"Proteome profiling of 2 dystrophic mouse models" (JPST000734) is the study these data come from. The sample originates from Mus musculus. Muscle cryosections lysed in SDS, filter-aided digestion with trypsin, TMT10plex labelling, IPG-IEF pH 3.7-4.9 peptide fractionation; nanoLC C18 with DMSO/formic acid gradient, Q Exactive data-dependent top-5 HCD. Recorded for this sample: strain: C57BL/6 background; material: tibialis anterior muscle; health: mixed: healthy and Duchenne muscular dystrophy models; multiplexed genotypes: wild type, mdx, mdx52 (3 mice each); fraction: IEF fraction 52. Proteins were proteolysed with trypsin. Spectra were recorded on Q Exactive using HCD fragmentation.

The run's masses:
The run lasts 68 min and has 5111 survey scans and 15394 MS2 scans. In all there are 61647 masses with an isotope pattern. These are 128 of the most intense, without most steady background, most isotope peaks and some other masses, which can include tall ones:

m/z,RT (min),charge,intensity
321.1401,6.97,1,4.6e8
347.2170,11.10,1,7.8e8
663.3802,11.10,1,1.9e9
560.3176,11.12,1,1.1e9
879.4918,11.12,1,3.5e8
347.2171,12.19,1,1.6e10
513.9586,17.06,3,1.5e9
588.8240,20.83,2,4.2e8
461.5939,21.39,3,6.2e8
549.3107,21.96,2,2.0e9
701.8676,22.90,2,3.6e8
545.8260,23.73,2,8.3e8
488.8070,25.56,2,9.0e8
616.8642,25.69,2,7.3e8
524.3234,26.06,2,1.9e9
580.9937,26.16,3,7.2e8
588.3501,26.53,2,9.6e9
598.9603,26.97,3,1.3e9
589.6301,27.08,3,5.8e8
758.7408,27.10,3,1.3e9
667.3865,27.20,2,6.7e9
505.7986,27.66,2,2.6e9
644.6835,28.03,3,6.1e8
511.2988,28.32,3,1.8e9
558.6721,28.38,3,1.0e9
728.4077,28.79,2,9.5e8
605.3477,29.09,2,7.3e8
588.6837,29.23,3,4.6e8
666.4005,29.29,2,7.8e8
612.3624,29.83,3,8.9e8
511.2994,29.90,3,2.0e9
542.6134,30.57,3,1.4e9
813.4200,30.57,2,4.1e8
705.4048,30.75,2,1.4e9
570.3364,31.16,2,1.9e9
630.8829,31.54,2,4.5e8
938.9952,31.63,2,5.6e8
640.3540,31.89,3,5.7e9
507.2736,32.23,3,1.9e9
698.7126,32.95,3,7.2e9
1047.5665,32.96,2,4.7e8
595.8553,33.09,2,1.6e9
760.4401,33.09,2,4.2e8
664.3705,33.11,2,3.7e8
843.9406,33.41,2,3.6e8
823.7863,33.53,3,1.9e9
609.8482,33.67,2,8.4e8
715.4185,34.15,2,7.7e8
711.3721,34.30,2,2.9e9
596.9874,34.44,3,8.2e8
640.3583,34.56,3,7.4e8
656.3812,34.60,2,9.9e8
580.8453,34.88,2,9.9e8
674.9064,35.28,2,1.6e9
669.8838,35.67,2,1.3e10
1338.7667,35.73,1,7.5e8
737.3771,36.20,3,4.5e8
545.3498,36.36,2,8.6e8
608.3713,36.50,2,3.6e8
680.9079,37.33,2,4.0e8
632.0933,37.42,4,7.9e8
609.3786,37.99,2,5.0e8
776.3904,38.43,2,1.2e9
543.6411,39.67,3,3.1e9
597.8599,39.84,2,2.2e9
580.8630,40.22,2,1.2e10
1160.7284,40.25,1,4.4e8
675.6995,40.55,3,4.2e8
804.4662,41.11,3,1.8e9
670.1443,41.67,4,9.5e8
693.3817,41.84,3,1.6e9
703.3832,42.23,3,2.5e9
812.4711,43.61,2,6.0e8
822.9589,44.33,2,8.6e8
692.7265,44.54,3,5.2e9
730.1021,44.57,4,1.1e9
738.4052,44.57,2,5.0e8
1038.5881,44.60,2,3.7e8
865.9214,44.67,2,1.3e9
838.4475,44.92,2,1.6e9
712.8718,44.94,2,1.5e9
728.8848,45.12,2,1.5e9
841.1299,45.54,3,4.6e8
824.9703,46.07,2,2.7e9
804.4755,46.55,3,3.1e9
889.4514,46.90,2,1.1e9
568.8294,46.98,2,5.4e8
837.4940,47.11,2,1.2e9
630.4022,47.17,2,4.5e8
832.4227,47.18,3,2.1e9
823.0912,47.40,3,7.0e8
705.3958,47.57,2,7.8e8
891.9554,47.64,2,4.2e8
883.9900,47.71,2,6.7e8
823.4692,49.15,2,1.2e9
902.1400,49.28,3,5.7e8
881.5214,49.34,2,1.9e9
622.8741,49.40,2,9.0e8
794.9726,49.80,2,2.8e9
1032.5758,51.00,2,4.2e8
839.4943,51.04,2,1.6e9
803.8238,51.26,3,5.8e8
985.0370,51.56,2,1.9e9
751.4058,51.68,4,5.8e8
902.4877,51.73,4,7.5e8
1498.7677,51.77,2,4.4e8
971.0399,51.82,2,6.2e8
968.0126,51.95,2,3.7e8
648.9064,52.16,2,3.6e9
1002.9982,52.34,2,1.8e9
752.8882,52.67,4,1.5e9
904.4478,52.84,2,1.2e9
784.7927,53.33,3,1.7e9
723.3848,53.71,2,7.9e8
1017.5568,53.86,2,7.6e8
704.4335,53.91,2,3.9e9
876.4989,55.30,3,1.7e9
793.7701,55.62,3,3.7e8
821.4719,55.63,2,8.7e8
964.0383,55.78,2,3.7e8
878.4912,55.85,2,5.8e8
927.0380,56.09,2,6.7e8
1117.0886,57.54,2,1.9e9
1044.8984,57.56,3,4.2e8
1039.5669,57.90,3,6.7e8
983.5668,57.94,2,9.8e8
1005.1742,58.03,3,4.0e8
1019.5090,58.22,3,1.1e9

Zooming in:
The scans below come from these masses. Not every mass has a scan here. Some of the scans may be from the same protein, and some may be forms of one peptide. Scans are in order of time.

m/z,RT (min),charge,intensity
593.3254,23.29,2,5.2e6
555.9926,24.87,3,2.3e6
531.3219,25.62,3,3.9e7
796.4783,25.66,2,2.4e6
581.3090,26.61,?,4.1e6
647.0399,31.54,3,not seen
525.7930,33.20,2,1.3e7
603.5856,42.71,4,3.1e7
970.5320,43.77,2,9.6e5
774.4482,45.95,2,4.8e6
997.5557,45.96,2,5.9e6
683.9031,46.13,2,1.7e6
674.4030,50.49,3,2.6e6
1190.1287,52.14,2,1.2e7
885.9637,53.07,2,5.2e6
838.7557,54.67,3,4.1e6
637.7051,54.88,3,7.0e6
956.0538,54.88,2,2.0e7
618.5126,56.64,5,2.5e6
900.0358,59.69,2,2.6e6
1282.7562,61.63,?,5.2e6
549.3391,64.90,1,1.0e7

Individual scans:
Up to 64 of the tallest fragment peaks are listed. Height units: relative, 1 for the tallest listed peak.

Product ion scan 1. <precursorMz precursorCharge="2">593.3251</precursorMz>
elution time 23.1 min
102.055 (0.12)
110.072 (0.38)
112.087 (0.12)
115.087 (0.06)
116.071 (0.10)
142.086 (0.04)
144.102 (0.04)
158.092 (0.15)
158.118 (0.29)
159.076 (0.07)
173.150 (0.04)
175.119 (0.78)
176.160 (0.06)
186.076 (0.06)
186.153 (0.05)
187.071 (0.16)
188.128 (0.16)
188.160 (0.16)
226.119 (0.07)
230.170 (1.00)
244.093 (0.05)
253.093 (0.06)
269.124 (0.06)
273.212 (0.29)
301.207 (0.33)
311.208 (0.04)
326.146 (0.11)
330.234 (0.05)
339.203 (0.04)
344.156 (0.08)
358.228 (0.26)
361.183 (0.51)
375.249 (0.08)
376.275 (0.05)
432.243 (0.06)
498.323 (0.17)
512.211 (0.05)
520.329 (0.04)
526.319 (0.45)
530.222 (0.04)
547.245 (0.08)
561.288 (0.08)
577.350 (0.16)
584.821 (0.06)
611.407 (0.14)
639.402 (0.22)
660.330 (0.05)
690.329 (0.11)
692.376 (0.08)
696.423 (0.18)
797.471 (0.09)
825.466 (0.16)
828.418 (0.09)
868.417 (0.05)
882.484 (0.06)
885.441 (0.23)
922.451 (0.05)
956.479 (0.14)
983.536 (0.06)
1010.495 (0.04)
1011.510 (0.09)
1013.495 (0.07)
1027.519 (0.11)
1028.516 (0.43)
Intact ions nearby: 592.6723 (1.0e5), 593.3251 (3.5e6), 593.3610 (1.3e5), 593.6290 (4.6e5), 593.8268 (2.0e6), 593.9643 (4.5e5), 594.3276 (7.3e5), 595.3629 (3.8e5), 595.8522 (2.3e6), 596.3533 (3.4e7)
Fragment ions: 175.12 y_1, 361.18 y_3, 547.25 y_5, 660.33 y_6, 828.42 y_8, 885.44 y_9, 301.21 b_1, 358.23 b_2, 526.32 b_4, 639.40 b_5, 696.42 b_6, 825.47 b_7, 882.48 b_8, 158.09 y_1-NH3, 344.16 y_3-NH3, 530.22 y_5-NH3, 868.42 y_9-NH3, 273.21 a_1, 330.23 a_2, 498.32 a_4, 611.41 a_5, 797.47 a_7, 159.08 int(GE-CO), 187.07 int(GE), 226.12 int(GPA), 244.09 int(GEG), 339.20 int(GPAL), 102.06 imm E, 112.09 imm R-NH3, 230.17 intact tag
Putative peptide: (tmt)-AGPALGEGER, 99%

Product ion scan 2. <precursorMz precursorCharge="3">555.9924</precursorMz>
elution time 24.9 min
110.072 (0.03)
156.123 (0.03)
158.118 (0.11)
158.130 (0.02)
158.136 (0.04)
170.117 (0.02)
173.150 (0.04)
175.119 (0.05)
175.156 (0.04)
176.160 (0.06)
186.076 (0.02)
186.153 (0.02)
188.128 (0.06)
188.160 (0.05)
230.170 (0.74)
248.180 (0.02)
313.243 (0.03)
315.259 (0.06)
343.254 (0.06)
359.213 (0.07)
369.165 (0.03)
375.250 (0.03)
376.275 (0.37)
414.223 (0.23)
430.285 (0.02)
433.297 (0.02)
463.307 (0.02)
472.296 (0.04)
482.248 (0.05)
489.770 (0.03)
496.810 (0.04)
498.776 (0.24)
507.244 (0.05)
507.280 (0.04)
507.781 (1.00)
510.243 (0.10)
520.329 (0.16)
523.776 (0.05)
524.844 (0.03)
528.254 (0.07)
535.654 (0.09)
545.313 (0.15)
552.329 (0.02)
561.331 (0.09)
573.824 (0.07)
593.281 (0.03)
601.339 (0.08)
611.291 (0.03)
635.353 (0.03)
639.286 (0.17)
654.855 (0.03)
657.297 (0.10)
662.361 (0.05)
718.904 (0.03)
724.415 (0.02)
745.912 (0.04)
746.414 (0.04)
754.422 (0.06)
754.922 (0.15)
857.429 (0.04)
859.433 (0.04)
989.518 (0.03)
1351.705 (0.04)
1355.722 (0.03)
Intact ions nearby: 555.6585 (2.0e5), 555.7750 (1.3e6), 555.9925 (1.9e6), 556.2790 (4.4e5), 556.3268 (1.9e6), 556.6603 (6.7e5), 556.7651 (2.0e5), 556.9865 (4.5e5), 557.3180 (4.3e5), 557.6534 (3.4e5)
Fragment ions: 376.28 y_1, 433.30 y_2, 520.33 y_3, 635.35 y_4, 496.81 y_5++, 561.33 y_6++, 662.36 y_8++, 343.25 b_1, 430.29 b_2, 545.31 b_3, 573.82 b_6++, 552.33 y_6-H2O++, 315.26 a_1, 230.17 intact tag
Putative peptide: (tmt)-LSDEK(tmt)DSGK(tmt), 99%

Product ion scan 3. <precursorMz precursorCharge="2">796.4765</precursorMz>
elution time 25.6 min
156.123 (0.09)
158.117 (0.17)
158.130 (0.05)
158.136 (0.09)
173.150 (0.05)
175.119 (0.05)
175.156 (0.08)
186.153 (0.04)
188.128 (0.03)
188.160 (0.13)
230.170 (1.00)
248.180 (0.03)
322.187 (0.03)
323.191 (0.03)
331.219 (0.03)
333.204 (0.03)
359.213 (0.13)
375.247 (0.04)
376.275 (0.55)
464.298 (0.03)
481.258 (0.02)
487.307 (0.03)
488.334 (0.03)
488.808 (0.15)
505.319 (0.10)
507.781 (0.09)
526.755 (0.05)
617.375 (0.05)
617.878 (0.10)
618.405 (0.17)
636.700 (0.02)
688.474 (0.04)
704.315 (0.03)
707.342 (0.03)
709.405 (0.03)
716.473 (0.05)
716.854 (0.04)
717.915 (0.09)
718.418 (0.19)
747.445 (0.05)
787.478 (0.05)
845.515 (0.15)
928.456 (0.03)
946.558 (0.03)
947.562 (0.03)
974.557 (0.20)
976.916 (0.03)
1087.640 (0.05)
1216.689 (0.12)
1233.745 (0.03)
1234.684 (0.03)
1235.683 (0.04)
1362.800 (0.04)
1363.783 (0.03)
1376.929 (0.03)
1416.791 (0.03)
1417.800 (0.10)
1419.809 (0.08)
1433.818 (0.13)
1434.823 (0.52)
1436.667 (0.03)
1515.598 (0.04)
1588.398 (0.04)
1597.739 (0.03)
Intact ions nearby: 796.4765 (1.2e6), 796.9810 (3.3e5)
Fragment ions: 376.28 y_1, 505.32 y_2, 618.41 y_3, 747.45 y_4, 1233.75 y_6, 617.38 y_6++, 359.21 b_1, 716.47 b_2, 845.52 b_3, 974.56 b_4, 1087.64 b_5, 1216.69 b_6, 487.31 y_2-H2O, 331.22 a_1, 688.47 a_2, 946.56 a_4, 787.48 prec-H2O++, 230.17 intact tag, 947.56 a_4 M+1
Putative peptide: (tmt)-EK(tmt)EELEK(tmt), 90%; (tmt)-EK(tmt)EEIEK(tmt), 5%

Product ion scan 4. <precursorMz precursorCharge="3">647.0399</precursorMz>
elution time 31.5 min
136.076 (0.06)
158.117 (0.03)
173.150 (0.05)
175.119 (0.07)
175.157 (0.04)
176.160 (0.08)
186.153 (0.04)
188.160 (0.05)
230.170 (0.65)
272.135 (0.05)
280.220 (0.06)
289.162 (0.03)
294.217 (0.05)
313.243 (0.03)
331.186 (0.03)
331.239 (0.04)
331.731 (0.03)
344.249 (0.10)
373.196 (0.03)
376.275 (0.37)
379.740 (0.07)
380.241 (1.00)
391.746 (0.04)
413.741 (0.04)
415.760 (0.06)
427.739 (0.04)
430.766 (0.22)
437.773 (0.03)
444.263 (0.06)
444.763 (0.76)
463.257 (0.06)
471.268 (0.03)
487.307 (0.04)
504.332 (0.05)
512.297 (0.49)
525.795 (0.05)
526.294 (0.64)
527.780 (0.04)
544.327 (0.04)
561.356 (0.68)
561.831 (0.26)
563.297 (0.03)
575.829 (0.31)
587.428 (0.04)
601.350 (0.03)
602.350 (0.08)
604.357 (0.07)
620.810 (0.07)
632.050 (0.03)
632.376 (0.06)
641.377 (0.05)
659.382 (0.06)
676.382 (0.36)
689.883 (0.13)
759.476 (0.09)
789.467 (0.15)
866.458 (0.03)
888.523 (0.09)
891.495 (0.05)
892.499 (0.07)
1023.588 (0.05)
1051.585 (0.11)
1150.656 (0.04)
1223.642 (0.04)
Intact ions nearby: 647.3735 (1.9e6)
Fragment ions: 376.28 y_1, 504.33 y_2, 561.36 y_3, 676.38 y_4, 789.47 y_5, 587.43 b_1, 294.22 b_1++, 759.48 b_3, 380.24 b_3++, 888.52 b_4, 444.76 b_4++, 1051.59 b_5, 526.29 b_5++, 1150.66 b_6, 575.83 b_6++, 632.38 b_7++, 689.88 b_8++, 487.31 y_2-NH3, 544.33 y_3-NH3, 1023.59 a_5, 136.08 imm Y, 230.17 intact tag
Putative peptide: (tmt)-K(tmt)GDEYVIN(deam)GQK(tmt), 99%

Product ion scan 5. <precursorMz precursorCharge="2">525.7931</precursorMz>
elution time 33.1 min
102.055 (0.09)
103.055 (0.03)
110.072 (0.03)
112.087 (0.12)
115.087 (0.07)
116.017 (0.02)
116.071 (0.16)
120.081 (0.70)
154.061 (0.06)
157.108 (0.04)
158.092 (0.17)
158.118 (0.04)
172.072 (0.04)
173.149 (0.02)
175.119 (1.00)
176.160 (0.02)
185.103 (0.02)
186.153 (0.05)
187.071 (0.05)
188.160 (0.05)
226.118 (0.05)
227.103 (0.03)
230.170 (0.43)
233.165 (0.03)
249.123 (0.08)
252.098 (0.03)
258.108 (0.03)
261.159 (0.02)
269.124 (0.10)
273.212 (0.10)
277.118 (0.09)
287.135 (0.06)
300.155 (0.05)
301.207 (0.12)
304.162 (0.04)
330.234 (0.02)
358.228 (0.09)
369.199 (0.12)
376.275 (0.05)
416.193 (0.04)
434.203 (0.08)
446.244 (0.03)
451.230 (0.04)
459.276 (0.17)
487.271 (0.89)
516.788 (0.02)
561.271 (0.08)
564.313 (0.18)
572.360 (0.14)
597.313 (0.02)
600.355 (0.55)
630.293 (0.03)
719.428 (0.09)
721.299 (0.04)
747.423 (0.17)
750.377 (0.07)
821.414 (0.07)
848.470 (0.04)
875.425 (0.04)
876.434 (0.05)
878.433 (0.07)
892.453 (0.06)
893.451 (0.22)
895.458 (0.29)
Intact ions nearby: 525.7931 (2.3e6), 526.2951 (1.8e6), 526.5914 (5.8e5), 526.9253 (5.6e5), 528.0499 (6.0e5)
Fragment ions: 175.12 y_1, 304.16 y_2, 451.23 y_3, 564.31 y_4, 750.38 y_6, 301.21 b_1, 358.23 b_2, 487.27 b_3, 600.36 b_4, 747.42 b_5, 157.11 y_1-H2O, 158.09 y_1-NH3, 287.14 y_2-NH3, 434.20 y_3-NH3, 273.21 a_1, 330.23 a_2, 459.28 a_3, 572.36 a_4, 719.43 a_5, 516.79 prec-H2O++, 187.07 int(GE), 233.17 int(IF-CO), 249.12 int(FE-CO), 261.16 int(IF), 277.12 int(FE), 300.16 int(GEI), 102.06 imm E, 112.09 imm R-NH3, 120.08 imm F, 230.17 intact tag
Putative peptide: (tmt)-AGEIFER, 99%

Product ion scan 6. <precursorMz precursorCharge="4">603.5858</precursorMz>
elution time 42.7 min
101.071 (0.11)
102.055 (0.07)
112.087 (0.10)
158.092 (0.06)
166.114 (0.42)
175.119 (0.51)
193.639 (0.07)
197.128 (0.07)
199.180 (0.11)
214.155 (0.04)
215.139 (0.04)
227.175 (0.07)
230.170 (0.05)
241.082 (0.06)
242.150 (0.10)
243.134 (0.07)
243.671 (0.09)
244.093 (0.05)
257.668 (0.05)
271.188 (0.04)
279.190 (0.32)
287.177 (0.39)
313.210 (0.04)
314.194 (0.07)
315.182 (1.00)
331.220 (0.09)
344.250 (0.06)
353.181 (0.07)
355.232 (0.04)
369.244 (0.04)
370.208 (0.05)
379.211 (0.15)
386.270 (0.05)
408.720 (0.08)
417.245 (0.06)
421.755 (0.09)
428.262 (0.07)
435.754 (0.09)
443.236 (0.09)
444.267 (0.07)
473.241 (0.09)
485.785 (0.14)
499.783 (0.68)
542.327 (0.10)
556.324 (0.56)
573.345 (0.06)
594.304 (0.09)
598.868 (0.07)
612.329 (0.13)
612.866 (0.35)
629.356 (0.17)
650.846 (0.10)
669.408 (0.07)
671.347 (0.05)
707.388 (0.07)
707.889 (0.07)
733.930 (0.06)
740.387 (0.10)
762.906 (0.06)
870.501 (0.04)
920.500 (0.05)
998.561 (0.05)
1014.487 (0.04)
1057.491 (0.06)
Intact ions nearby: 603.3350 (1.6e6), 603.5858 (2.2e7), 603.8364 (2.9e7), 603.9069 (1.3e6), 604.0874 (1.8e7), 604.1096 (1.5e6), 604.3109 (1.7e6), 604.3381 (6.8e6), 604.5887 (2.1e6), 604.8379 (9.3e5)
Fragment ions: 175.12 y_1, 331.22 y_2, 166.11 y_2++, 573.35 y_4, 287.18 y_4++, 408.72 y_6++, 473.24 y_7++, 594.30 y_9++, 650.85 y_10++, 707.39 y_11++, 386.27 b_1, 193.64 b_1++, 257.67 b_2++, 629.36 b_3, 315.18 b_3++, 379.21 b_4++, 870.50 b_5, 435.75 b_5++, 998.56 b_6, 499.78 b_6++, 556.32 b_7++, 612.87 b_8++, 669.41 b_9++, 733.93 b_10++, 158.09 y_1-NH3, 313.21 y_2-H2O, 314.19 y_2-NH3, 443.24 y_3-NH3, 671.35 y_5-NH3, 1057.49 y_8-NH3, 762.91 y_12-NH3++, 612.33 b_3-NH3, 740.39 b_4-NH3, 370.21 b_4-H2O++, 199.18 int(LL-CO), 214.16 int(QL-CO), 215.14 int(IE-CO), 227.18 int(LL), 242.15 int(QL), 243.13 int(IE), 244.09 int(QD), 355.23 int(LQL), 101.07 imm Q, 102.06 imm E, 112.09 imm R-NH3, 230.17 intact tag, 707.89 y_11++ M+1
Putative peptide: (tmt)-RQDQLQLLIEEQDLERR, 99%

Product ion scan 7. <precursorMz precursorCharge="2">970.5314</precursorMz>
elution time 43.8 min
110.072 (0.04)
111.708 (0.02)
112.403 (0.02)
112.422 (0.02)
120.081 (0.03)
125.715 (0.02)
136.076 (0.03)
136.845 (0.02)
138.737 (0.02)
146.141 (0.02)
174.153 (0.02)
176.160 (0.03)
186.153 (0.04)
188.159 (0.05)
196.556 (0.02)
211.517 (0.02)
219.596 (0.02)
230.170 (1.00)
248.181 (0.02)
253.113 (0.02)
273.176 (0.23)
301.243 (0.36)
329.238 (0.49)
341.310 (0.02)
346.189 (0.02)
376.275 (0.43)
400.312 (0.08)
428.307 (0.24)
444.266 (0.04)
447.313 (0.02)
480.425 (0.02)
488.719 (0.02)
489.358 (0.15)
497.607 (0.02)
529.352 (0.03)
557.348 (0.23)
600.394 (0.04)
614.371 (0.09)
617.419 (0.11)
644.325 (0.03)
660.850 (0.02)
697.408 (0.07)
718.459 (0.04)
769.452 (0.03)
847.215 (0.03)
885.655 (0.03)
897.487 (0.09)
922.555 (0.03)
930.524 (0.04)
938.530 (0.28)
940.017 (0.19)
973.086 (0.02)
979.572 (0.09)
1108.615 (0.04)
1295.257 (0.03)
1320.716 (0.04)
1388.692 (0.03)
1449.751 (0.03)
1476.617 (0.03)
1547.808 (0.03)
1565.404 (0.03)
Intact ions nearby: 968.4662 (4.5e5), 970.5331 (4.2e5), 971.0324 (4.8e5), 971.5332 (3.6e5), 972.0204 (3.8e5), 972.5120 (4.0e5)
Fragment ions: 376.28 y_1, 489.36 y_2, 617.42 y_3, 718.46 y_4, 922.56 y_6, 979.57 y_7, 1108.62 y_8, 329.24 b_1, 428.31 b_2, 557.35 b_3, 614.37 b_4, 600.39 y_3-NH3, 697.41 b_5-CH4SO, 897.49 b_7-CH4SO, 301.24 a_1, 400.31 a_2, 529.35 a_3, 938.53 prec-CH4SO++, 120.08 imm F, 230.17 intact tag
Putative peptide: (tmt)-VVEGM(ox)AEGGFTQIK(tmt), 99%

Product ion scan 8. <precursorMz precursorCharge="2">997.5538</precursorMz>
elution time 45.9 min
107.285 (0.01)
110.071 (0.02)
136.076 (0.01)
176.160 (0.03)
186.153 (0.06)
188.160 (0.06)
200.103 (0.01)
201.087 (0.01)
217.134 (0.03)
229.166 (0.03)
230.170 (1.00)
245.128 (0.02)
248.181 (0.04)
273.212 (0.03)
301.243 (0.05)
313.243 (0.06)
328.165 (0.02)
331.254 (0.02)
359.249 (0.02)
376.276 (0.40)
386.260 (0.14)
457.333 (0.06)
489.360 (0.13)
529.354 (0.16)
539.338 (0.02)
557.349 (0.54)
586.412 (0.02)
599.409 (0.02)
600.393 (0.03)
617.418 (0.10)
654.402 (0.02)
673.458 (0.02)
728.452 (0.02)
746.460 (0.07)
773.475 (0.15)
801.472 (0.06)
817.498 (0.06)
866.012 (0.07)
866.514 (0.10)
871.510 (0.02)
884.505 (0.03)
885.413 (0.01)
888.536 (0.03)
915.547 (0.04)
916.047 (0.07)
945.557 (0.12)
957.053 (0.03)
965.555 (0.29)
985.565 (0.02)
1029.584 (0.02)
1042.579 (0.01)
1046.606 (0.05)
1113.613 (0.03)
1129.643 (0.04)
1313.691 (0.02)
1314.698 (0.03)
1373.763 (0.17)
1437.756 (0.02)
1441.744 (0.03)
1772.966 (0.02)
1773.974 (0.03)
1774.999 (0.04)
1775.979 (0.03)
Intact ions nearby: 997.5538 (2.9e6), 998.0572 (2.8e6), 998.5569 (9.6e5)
Fragment ions: 376.28 y_1, 489.36 y_2, 617.42 y_3, 746.46 y_4, 817.50 y_5, 888.54 y_6, 945.56 y_7, 1046.61 y_8, 1437.76 y_11, 557.35 b_2, 654.40 b_3, 801.47 b_4, 359.25 y_1-NH3, 599.41 y_3-H2O, 600.39 y_3-NH3, 728.45 y_4-H2O, 871.51 y_6-NH3, 1029.58 y_8-NH3, 1129.64 y_9-CH4SO, 1373.76 y_11-CH4SO, 539.34 b_2-H2O, 884.51 b_5-CH4SO, 1042.58 b_7-CH4SO, 1113.61 b_8-CH4SO, 1313.69 b_10-CH4SO, 1441.74 b_11-CH4SO, 301.24 a_1, 529.35 a_2, 773.48 a_4, 965.56 prec-CH4SO++, 200.10 int(GAA), 230.17 intact tag, 1314.70 b_10-CH4SO M+1
Putative peptide: (tmt)-VK(succ)PFM(ox)TGAAEQIK(tmt), 90%

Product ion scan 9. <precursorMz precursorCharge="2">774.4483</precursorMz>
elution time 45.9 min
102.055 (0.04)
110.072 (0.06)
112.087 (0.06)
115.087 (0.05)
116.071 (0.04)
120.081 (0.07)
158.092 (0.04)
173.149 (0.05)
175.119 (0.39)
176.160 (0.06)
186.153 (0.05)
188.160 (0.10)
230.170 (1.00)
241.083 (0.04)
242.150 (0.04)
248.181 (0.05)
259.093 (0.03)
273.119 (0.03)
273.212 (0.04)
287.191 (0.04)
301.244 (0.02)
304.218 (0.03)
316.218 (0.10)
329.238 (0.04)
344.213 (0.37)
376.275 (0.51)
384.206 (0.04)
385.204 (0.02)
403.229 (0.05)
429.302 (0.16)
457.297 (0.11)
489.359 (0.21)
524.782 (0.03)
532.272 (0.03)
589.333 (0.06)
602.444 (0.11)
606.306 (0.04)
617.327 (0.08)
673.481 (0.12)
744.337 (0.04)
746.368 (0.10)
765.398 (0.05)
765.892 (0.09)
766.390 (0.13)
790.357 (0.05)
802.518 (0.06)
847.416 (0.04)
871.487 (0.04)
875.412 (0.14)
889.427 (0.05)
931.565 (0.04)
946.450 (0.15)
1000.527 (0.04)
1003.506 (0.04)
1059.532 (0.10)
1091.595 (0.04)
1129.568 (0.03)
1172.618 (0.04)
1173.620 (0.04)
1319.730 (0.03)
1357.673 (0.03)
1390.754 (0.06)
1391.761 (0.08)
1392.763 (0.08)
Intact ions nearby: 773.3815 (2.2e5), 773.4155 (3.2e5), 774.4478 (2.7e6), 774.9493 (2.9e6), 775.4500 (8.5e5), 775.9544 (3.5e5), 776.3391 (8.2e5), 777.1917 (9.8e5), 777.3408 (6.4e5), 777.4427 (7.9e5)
Fragment ions: 376.28 y_1, 489.36 y_2, 602.44 y_3, 673.48 y_4, 802.52 y_5, 931.57 y_6, 1091.60 y_7, 344.21 b_1, 457.30 b_2, 617.33 b_3, 746.37 b_4, 875.41 b_5, 946.45 b_6, 1059.53 b_7, 1172.62 b_8, 316.22 a_1, 429.30 a_2, 589.33 a_3, 847.42 a_5, 241.08 int(EE-H2O), 259.09 int(EE), 102.06 imm E, 230.17 intact tag, 1173.62 b_8 M+1
Putative peptide: (tmt)-NLC(cam)EEALLK(tmt), 99%

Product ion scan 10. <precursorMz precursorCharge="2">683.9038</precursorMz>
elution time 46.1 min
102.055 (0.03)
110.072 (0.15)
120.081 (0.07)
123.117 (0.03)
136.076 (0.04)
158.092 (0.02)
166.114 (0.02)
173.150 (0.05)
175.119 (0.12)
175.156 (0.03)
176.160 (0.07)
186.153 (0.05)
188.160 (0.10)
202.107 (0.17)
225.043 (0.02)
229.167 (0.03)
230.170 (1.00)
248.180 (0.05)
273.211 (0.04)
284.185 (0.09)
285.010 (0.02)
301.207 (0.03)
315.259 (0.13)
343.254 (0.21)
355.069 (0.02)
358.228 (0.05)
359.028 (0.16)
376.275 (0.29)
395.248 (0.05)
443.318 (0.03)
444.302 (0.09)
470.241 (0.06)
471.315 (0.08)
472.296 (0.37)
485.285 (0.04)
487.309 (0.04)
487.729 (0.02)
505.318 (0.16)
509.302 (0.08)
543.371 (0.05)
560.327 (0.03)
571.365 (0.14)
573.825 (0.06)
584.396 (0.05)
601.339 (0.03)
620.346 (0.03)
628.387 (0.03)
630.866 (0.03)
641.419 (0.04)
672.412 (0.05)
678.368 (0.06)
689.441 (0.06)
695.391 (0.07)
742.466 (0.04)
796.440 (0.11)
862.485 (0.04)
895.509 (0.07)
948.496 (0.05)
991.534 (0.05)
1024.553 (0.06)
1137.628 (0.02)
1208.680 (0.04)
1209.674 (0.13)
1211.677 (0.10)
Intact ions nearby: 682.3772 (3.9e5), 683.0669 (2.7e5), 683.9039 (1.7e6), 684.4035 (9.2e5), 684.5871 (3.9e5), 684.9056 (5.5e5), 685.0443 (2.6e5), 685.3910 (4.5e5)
Fragment ions: 376.28 y_1, 505.32 y_2, 695.39 y_3, 796.44 y_4, 895.51 y_5, 1024.55 y_6, 343.25 b_1, 472.30 b_2, 571.37 b_3, 672.41 b_4, 862.49 b_5, 991.53 b_6, 487.31 y_2-H2O, 678.37 y_3-NH3, 315.26 a_1, 444.30 a_2, 543.37 a_3, 102.06 imm E, 230.17 intact tag
Putative peptide: (tmt)-LEVTW(kyn)EK(tmt), 90%

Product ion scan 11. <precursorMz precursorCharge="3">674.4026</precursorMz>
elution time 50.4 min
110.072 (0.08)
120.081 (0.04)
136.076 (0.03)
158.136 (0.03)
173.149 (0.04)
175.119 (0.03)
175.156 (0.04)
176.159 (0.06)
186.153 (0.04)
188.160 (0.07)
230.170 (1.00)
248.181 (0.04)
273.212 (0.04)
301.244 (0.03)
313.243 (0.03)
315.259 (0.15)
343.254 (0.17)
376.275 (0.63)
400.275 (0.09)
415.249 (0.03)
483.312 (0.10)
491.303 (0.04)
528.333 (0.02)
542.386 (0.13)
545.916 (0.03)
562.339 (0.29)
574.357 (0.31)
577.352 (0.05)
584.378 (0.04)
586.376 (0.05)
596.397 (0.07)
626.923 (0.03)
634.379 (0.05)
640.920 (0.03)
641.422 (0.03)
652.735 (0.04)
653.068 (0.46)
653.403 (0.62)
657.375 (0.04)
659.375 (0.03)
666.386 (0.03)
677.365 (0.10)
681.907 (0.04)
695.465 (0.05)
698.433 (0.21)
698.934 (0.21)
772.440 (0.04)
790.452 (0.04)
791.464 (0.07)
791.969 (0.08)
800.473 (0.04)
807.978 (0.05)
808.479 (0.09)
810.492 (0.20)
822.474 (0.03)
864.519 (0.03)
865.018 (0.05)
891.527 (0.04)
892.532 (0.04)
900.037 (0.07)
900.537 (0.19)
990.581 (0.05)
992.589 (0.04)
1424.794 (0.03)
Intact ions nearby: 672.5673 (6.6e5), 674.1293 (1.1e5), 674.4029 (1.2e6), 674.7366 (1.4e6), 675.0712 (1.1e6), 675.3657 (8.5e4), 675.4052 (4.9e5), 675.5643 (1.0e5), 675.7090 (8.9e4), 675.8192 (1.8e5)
Fragment ions: 376.28 y_1, 491.30 y_2, 562.34 y_3, 677.37 y_4, 790.45 y_5, 574.36 y_6++, 343.25 b_1, 400.28 b_2, 772.44 y_5-H2O, 483.31 b_3-CH4SO, 596.40 b_4-CH4SO, 695.47 b_5-CH4SO, 810.49 b_6-CH4SO, 315.26 a_1, 653.07 prec-CH4SO+++, 586.38 int(DK(tmt)I), 230.17 intact tag, 653.40 prec-CH4SO+++ M+1
Putative peptide: (tmt)-LGM(ox)IVDK(tmt)IDADK(tmt), 99%

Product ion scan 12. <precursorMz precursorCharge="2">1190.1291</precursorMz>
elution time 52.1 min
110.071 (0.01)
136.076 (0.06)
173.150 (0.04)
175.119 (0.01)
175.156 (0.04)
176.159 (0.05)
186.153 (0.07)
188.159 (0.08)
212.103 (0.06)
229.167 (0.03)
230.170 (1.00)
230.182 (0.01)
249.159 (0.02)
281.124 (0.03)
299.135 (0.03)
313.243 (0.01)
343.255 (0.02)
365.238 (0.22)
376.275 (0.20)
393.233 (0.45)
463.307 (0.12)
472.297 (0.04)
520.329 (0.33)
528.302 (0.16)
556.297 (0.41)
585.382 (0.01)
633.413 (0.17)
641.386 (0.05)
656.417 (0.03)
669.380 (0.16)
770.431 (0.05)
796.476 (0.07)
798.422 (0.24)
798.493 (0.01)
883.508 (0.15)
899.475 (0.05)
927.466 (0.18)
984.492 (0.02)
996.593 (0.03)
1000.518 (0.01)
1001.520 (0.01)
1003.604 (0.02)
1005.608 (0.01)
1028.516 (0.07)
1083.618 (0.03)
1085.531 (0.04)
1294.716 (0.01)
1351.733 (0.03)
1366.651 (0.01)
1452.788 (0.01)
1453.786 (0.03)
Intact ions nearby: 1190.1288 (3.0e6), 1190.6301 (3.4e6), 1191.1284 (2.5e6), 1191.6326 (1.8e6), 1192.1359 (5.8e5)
Fragment ions: 376.28 y_1, 463.31 y_2, 520.33 y_3, 633.41 y_4, 796.48 y_5, 883.51 y_6, 996.59 y_7, 1083.62 y_8, 1294.72 y_10, 1351.73 y_11, 1452.79 y_12, 393.23 b_1, 556.30 b_2, 669.38 b_3, 798.42 b_4, 927.47 b_5, 1028.52 b_6, 1085.53 b_7, 365.24 a_1, 528.30 a_2, 641.39 a_3, 770.43 a_4, 899.48 a_5, 1000.52 a_6, 212.10 int(PN), 281.12 int(PNS-H2O), 299.14 int(PNS), 136.08 imm Y, 230.17 intact tag, 1001.52 a_6 M+1
Putative peptide: (tmt)-YYLEETGPNSISYLGSK(tmt), 99%

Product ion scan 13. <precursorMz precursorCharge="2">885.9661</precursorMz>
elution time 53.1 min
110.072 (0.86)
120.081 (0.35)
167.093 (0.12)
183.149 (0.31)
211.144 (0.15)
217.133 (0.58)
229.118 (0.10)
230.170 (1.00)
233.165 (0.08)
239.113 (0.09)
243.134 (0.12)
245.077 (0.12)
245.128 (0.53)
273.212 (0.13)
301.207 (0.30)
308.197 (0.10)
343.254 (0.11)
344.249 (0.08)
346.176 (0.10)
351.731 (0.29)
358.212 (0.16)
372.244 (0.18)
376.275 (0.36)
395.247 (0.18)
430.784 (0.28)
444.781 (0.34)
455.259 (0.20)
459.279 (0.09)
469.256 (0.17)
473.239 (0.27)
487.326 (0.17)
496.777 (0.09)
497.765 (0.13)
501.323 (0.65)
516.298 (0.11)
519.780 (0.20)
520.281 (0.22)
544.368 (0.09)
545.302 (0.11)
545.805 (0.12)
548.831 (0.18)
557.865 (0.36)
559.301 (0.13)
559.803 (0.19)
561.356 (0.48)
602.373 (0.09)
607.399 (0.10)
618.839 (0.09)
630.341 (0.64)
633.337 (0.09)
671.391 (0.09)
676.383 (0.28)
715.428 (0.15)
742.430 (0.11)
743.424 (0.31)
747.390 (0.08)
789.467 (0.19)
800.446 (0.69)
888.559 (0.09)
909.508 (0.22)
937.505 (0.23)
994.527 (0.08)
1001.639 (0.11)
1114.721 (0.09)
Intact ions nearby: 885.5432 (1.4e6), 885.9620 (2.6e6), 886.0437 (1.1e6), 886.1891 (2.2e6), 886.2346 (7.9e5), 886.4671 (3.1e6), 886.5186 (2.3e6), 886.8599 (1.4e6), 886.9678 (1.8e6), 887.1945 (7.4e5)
Fragment ions: 301.21 b_1, 372.24 b_2, 459.28 b_3, 516.30 b_4, 630.34 b_5, 743.42 b_6, 800.45 b_7, 937.51 b_8, 469.26 b_8++, 519.78 b_9++, 243.13 y_2-H2O, 559.30 b_10-H2O++, 273.21 a_1, 344.25 a_2, 715.43 a_6, 909.51 a_8, 346.18 int(TPF), 358.21 int(PFL), 473.24 int(PFLD), 110.07 imm H, 120.08 imm F, 230.17 intact tag, 520.28 b_9++ M+1
Putative peptide: (tmt)-AASGNLGHTPFLDEL, 99%

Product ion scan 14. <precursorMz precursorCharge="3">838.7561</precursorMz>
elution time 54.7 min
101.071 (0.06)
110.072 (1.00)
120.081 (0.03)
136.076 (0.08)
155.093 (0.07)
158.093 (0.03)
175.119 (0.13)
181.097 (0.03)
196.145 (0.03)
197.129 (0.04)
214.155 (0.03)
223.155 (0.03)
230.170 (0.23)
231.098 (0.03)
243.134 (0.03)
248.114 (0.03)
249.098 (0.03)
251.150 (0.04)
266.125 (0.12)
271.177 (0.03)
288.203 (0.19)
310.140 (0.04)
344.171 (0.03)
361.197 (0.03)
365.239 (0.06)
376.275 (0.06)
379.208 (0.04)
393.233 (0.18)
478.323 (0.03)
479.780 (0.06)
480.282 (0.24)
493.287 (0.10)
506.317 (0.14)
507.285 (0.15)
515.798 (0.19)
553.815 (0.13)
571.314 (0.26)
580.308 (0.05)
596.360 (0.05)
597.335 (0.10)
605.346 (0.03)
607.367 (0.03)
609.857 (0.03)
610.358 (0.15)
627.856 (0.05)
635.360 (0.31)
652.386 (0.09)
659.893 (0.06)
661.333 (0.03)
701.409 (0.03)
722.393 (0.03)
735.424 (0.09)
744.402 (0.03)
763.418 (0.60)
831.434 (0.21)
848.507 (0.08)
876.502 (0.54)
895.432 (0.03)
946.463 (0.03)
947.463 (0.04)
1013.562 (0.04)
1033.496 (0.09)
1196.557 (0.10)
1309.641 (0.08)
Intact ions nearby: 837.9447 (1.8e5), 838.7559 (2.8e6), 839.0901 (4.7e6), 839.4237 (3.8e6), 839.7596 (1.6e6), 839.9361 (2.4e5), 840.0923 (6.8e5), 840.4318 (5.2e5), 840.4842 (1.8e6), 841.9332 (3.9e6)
Fragment ions: 175.12 y_1, 288.20 y_2, 661.33 y_5, 895.43 y_7, 393.23 b_1, 506.32 b_2, 635.36 b_3, 763.42 b_4, 876.50 b_5, 1013.56 b_6, 507.29 b_6++, 571.31 b_7++, 627.86 b_8++, 158.09 y_1-NH3, 271.18 y_2-NH3, 597.34 y_5-CH4SO, 744.40 y_6-CH4SO, 831.43 y_7-CH4SO, 946.46 y_8-CH4SO, 1033.50 y_9-CH4SO, 1196.56 y_10-CH4SO, 1309.64 y_11-CH4SO, 365.24 a_1, 478.32 a_2, 607.37 a_3, 735.42 a_4, 848.51 a_5, 223.16 int(LH-CO), 243.13 int(LE), 251.15 int(LH), 266.13 int(HQ), 379.21 int(QLH), 101.07 imm Q, 110.07 imm H, 120.08 imm F, 136.08 imm Y, 230.17 intact tag, 947.46 y_8-CH4SO M+1
Putative peptide: (tmt)-YLEQLHQLYSDSFPM(ox)ELR, 99%

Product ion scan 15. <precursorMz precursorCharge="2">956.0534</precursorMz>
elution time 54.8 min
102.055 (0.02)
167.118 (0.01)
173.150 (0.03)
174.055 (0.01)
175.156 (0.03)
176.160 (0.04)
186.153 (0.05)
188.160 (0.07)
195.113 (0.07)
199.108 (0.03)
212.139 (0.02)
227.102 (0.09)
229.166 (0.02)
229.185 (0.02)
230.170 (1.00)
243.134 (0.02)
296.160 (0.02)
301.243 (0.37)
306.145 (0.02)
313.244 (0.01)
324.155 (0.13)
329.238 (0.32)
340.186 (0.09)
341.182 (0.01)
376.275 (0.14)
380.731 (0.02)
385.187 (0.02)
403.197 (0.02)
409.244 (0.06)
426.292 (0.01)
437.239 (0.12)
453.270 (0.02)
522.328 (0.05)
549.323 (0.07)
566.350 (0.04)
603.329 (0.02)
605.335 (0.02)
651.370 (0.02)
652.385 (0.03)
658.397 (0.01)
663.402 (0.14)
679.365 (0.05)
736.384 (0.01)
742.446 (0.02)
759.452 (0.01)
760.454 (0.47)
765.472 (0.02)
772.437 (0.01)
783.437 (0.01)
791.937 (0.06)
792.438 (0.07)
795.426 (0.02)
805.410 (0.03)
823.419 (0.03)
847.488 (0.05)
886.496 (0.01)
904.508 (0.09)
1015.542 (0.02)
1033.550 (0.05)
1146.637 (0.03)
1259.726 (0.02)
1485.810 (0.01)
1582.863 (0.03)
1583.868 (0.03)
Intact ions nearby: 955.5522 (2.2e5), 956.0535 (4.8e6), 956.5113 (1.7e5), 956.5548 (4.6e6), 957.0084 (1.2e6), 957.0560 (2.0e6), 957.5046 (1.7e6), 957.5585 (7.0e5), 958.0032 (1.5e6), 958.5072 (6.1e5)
Fragment ions: 376.28 y_1, 566.35 y_2, 663.40 y_3, 760.45 y_4, 847.49 y_5, 904.51 y_6, 1033.55 y_7, 1146.64 y_8, 1259.73 y_9, 1485.81 y_11, 1582.86 y_12, 791.94 y_12++, 329.24 b_1, 426.29 b_2, 652.39 b_4, 765.47 b_5, 549.32 y_2-NH3, 742.45 y_4-H2O, 886.50 y_6-H2O, 1015.54 y_7-H2O, 301.24 a_1, 167.12 int(PP-CO), 195.11 int(PP), 199.11 int(PE-CO), 227.10 int(PE), 243.13 int(EL), 306.15 int(PPE-H2O), 324.16 int(PPE), 340.19 int(PEL), 385.19 int(PPW(kyn)), 437.24 int(PPEL), 453.27 int(PELL), 679.37 int(PPELLE), 102.06 imm E, 230.17 intact tag, 792.44 y_12++ M+1, 1583.87 y_12 M+1
Putative peptide: (tmt)-VPPELLEGSPPW(kyn)K(tmt), 90%

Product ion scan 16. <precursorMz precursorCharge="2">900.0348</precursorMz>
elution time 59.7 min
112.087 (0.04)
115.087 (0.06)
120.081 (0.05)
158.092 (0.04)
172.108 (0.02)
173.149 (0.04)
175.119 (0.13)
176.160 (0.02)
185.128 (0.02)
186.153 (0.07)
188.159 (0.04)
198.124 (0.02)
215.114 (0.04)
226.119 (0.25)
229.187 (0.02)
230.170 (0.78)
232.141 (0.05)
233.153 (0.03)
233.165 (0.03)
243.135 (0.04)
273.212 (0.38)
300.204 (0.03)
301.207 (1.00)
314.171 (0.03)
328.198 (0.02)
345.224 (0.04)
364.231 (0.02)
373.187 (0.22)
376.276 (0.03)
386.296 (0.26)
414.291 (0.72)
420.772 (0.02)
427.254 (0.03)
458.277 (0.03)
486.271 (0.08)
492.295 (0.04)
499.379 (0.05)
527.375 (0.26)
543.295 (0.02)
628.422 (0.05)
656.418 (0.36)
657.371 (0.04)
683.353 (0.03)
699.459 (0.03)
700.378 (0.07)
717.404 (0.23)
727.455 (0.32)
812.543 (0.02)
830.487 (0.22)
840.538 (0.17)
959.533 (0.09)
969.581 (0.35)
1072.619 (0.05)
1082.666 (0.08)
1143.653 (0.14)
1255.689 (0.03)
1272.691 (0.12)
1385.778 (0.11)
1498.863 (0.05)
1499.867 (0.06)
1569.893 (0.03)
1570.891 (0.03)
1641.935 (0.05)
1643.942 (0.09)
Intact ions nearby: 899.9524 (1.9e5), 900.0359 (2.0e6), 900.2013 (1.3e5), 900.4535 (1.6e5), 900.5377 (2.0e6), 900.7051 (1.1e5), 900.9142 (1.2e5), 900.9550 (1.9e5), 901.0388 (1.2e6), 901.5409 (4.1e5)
Fragment ions: 175.12 y_1, 232.14 y_2, 345.22 y_3, 492.30 y_4, 717.40 y_6, 830.49 y_7, 959.53 y_8, 1072.62 y_9, 1143.65 y_10, 1272.69 y_11, 1385.78 y_12, 1498.86 y_13, 301.21 b_1, 414.29 b_2, 527.38 b_3, 656.42 b_4, 727.46 b_5, 840.54 b_6, 969.58 b_7, 1082.67 b_8, 158.09 y_1-NH3, 215.11 y_2-NH3, 328.20 y_3-NH3, 700.38 y_6-NH3, 273.21 a_1, 386.30 a_2, 499.38 a_3, 628.42 a_4, 699.46 a_5, 812.54 a_6, 185.13 int(AI), 198.12 int(PQ-CO), 226.12 int(PQ), 243.14 int(IE), 314.17 int(IEA), 373.19 int(PQF), 427.25 int(IIEA), 486.27 int(IPQF), 543.30 int(PQFIG), 112.09 imm R-NH3, 120.08 imm F, 230.17 intact tag, 1499.87 y_13 M+1
Putative peptide: (tmt)-AIIEAIEIPQFIGR, 99%

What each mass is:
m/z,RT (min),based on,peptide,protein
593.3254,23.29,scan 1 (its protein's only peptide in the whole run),(tmt)-AGPALGEGER,Srrt (rests on one peptide)
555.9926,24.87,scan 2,(tmt)-LSDEK(tmt)DSGK(tmt),Eif5b
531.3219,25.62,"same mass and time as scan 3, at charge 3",(tmt)-EK(tmt)EELEK(tmt),Eif5b (or a close relative)
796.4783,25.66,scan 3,(tmt)-EK(tmt)EELEK(tmt),Eif5b (or a close relative)
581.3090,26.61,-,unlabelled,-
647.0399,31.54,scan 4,(tmt)-K(tmt)GDEYVIN(deam)GQK(tmt),Acadm
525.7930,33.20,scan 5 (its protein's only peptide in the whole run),(tmt)-AGEIFER,Pxdn (rests on one peptide)
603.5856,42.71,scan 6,(tmt)-RQDQLQLLIEEQDLERR,Ehbp1l1
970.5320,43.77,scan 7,(tmt)-VVEGM(ox)AEGGFTQIK(tmt),Egflam (or a close relative)
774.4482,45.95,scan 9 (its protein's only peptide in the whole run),(tmt)-NLC(cam)EEALLK(tmt),Armc1 (rests on one peptide)
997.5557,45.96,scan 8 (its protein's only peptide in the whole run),(tmt)-VK(succ)PFM(ox)TGAAEQIK(tmt),Tpt1 (rests on one peptide)
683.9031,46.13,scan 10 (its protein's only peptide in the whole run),(tmt)-LEVTW(kyn)EK(tmt),Lars2 (rests on one peptide)
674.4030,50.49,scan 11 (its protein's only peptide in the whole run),(tmt)-LGM(ox)IVDK(tmt)IDADK(tmt),Calu (rests on one peptide)
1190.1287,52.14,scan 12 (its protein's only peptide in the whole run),(tmt)-YYLEETGPNSISYLGSK(tmt),Mlycd (rests on one peptide)
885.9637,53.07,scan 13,(tmt)-AASGNLGHTPFLDEL,Uqcrc2
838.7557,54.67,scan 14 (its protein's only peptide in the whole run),(tmt)-YLEQLHQLYSDSFPM(ox)ELR,Stat3 (rests on one peptide)
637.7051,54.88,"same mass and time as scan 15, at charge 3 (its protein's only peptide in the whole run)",(tmt)-VPPELLEGSPPW(kyn)K(tmt),Map4 (rests on one peptide)
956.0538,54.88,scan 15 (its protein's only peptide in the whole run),(tmt)-VPPELLEGSPPW(kyn)K(tmt),Map4 (rests on one peptide)
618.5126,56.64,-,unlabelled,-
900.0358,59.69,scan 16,(tmt)-AIIEAIEIPQFIGR,Egflam
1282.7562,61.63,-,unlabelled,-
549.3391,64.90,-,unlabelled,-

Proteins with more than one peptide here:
- Scans 2 and 3: 2 peptides of Eukaryotic translation initiation factor 5B (Eif5b, Q05D44). These scans cover residues 256-262 and 565-573 of its 1216 residues. 1 of the peptides could also come from a close relative.
- Scans 7 and 16: 2 peptides of Isoform 2 of Pikachurin (Egflam, Q4VBE4-2). These scans cover residues 716-729 and 822-835 of its 1009 residues. 1 of the peptides could also come from a close relative.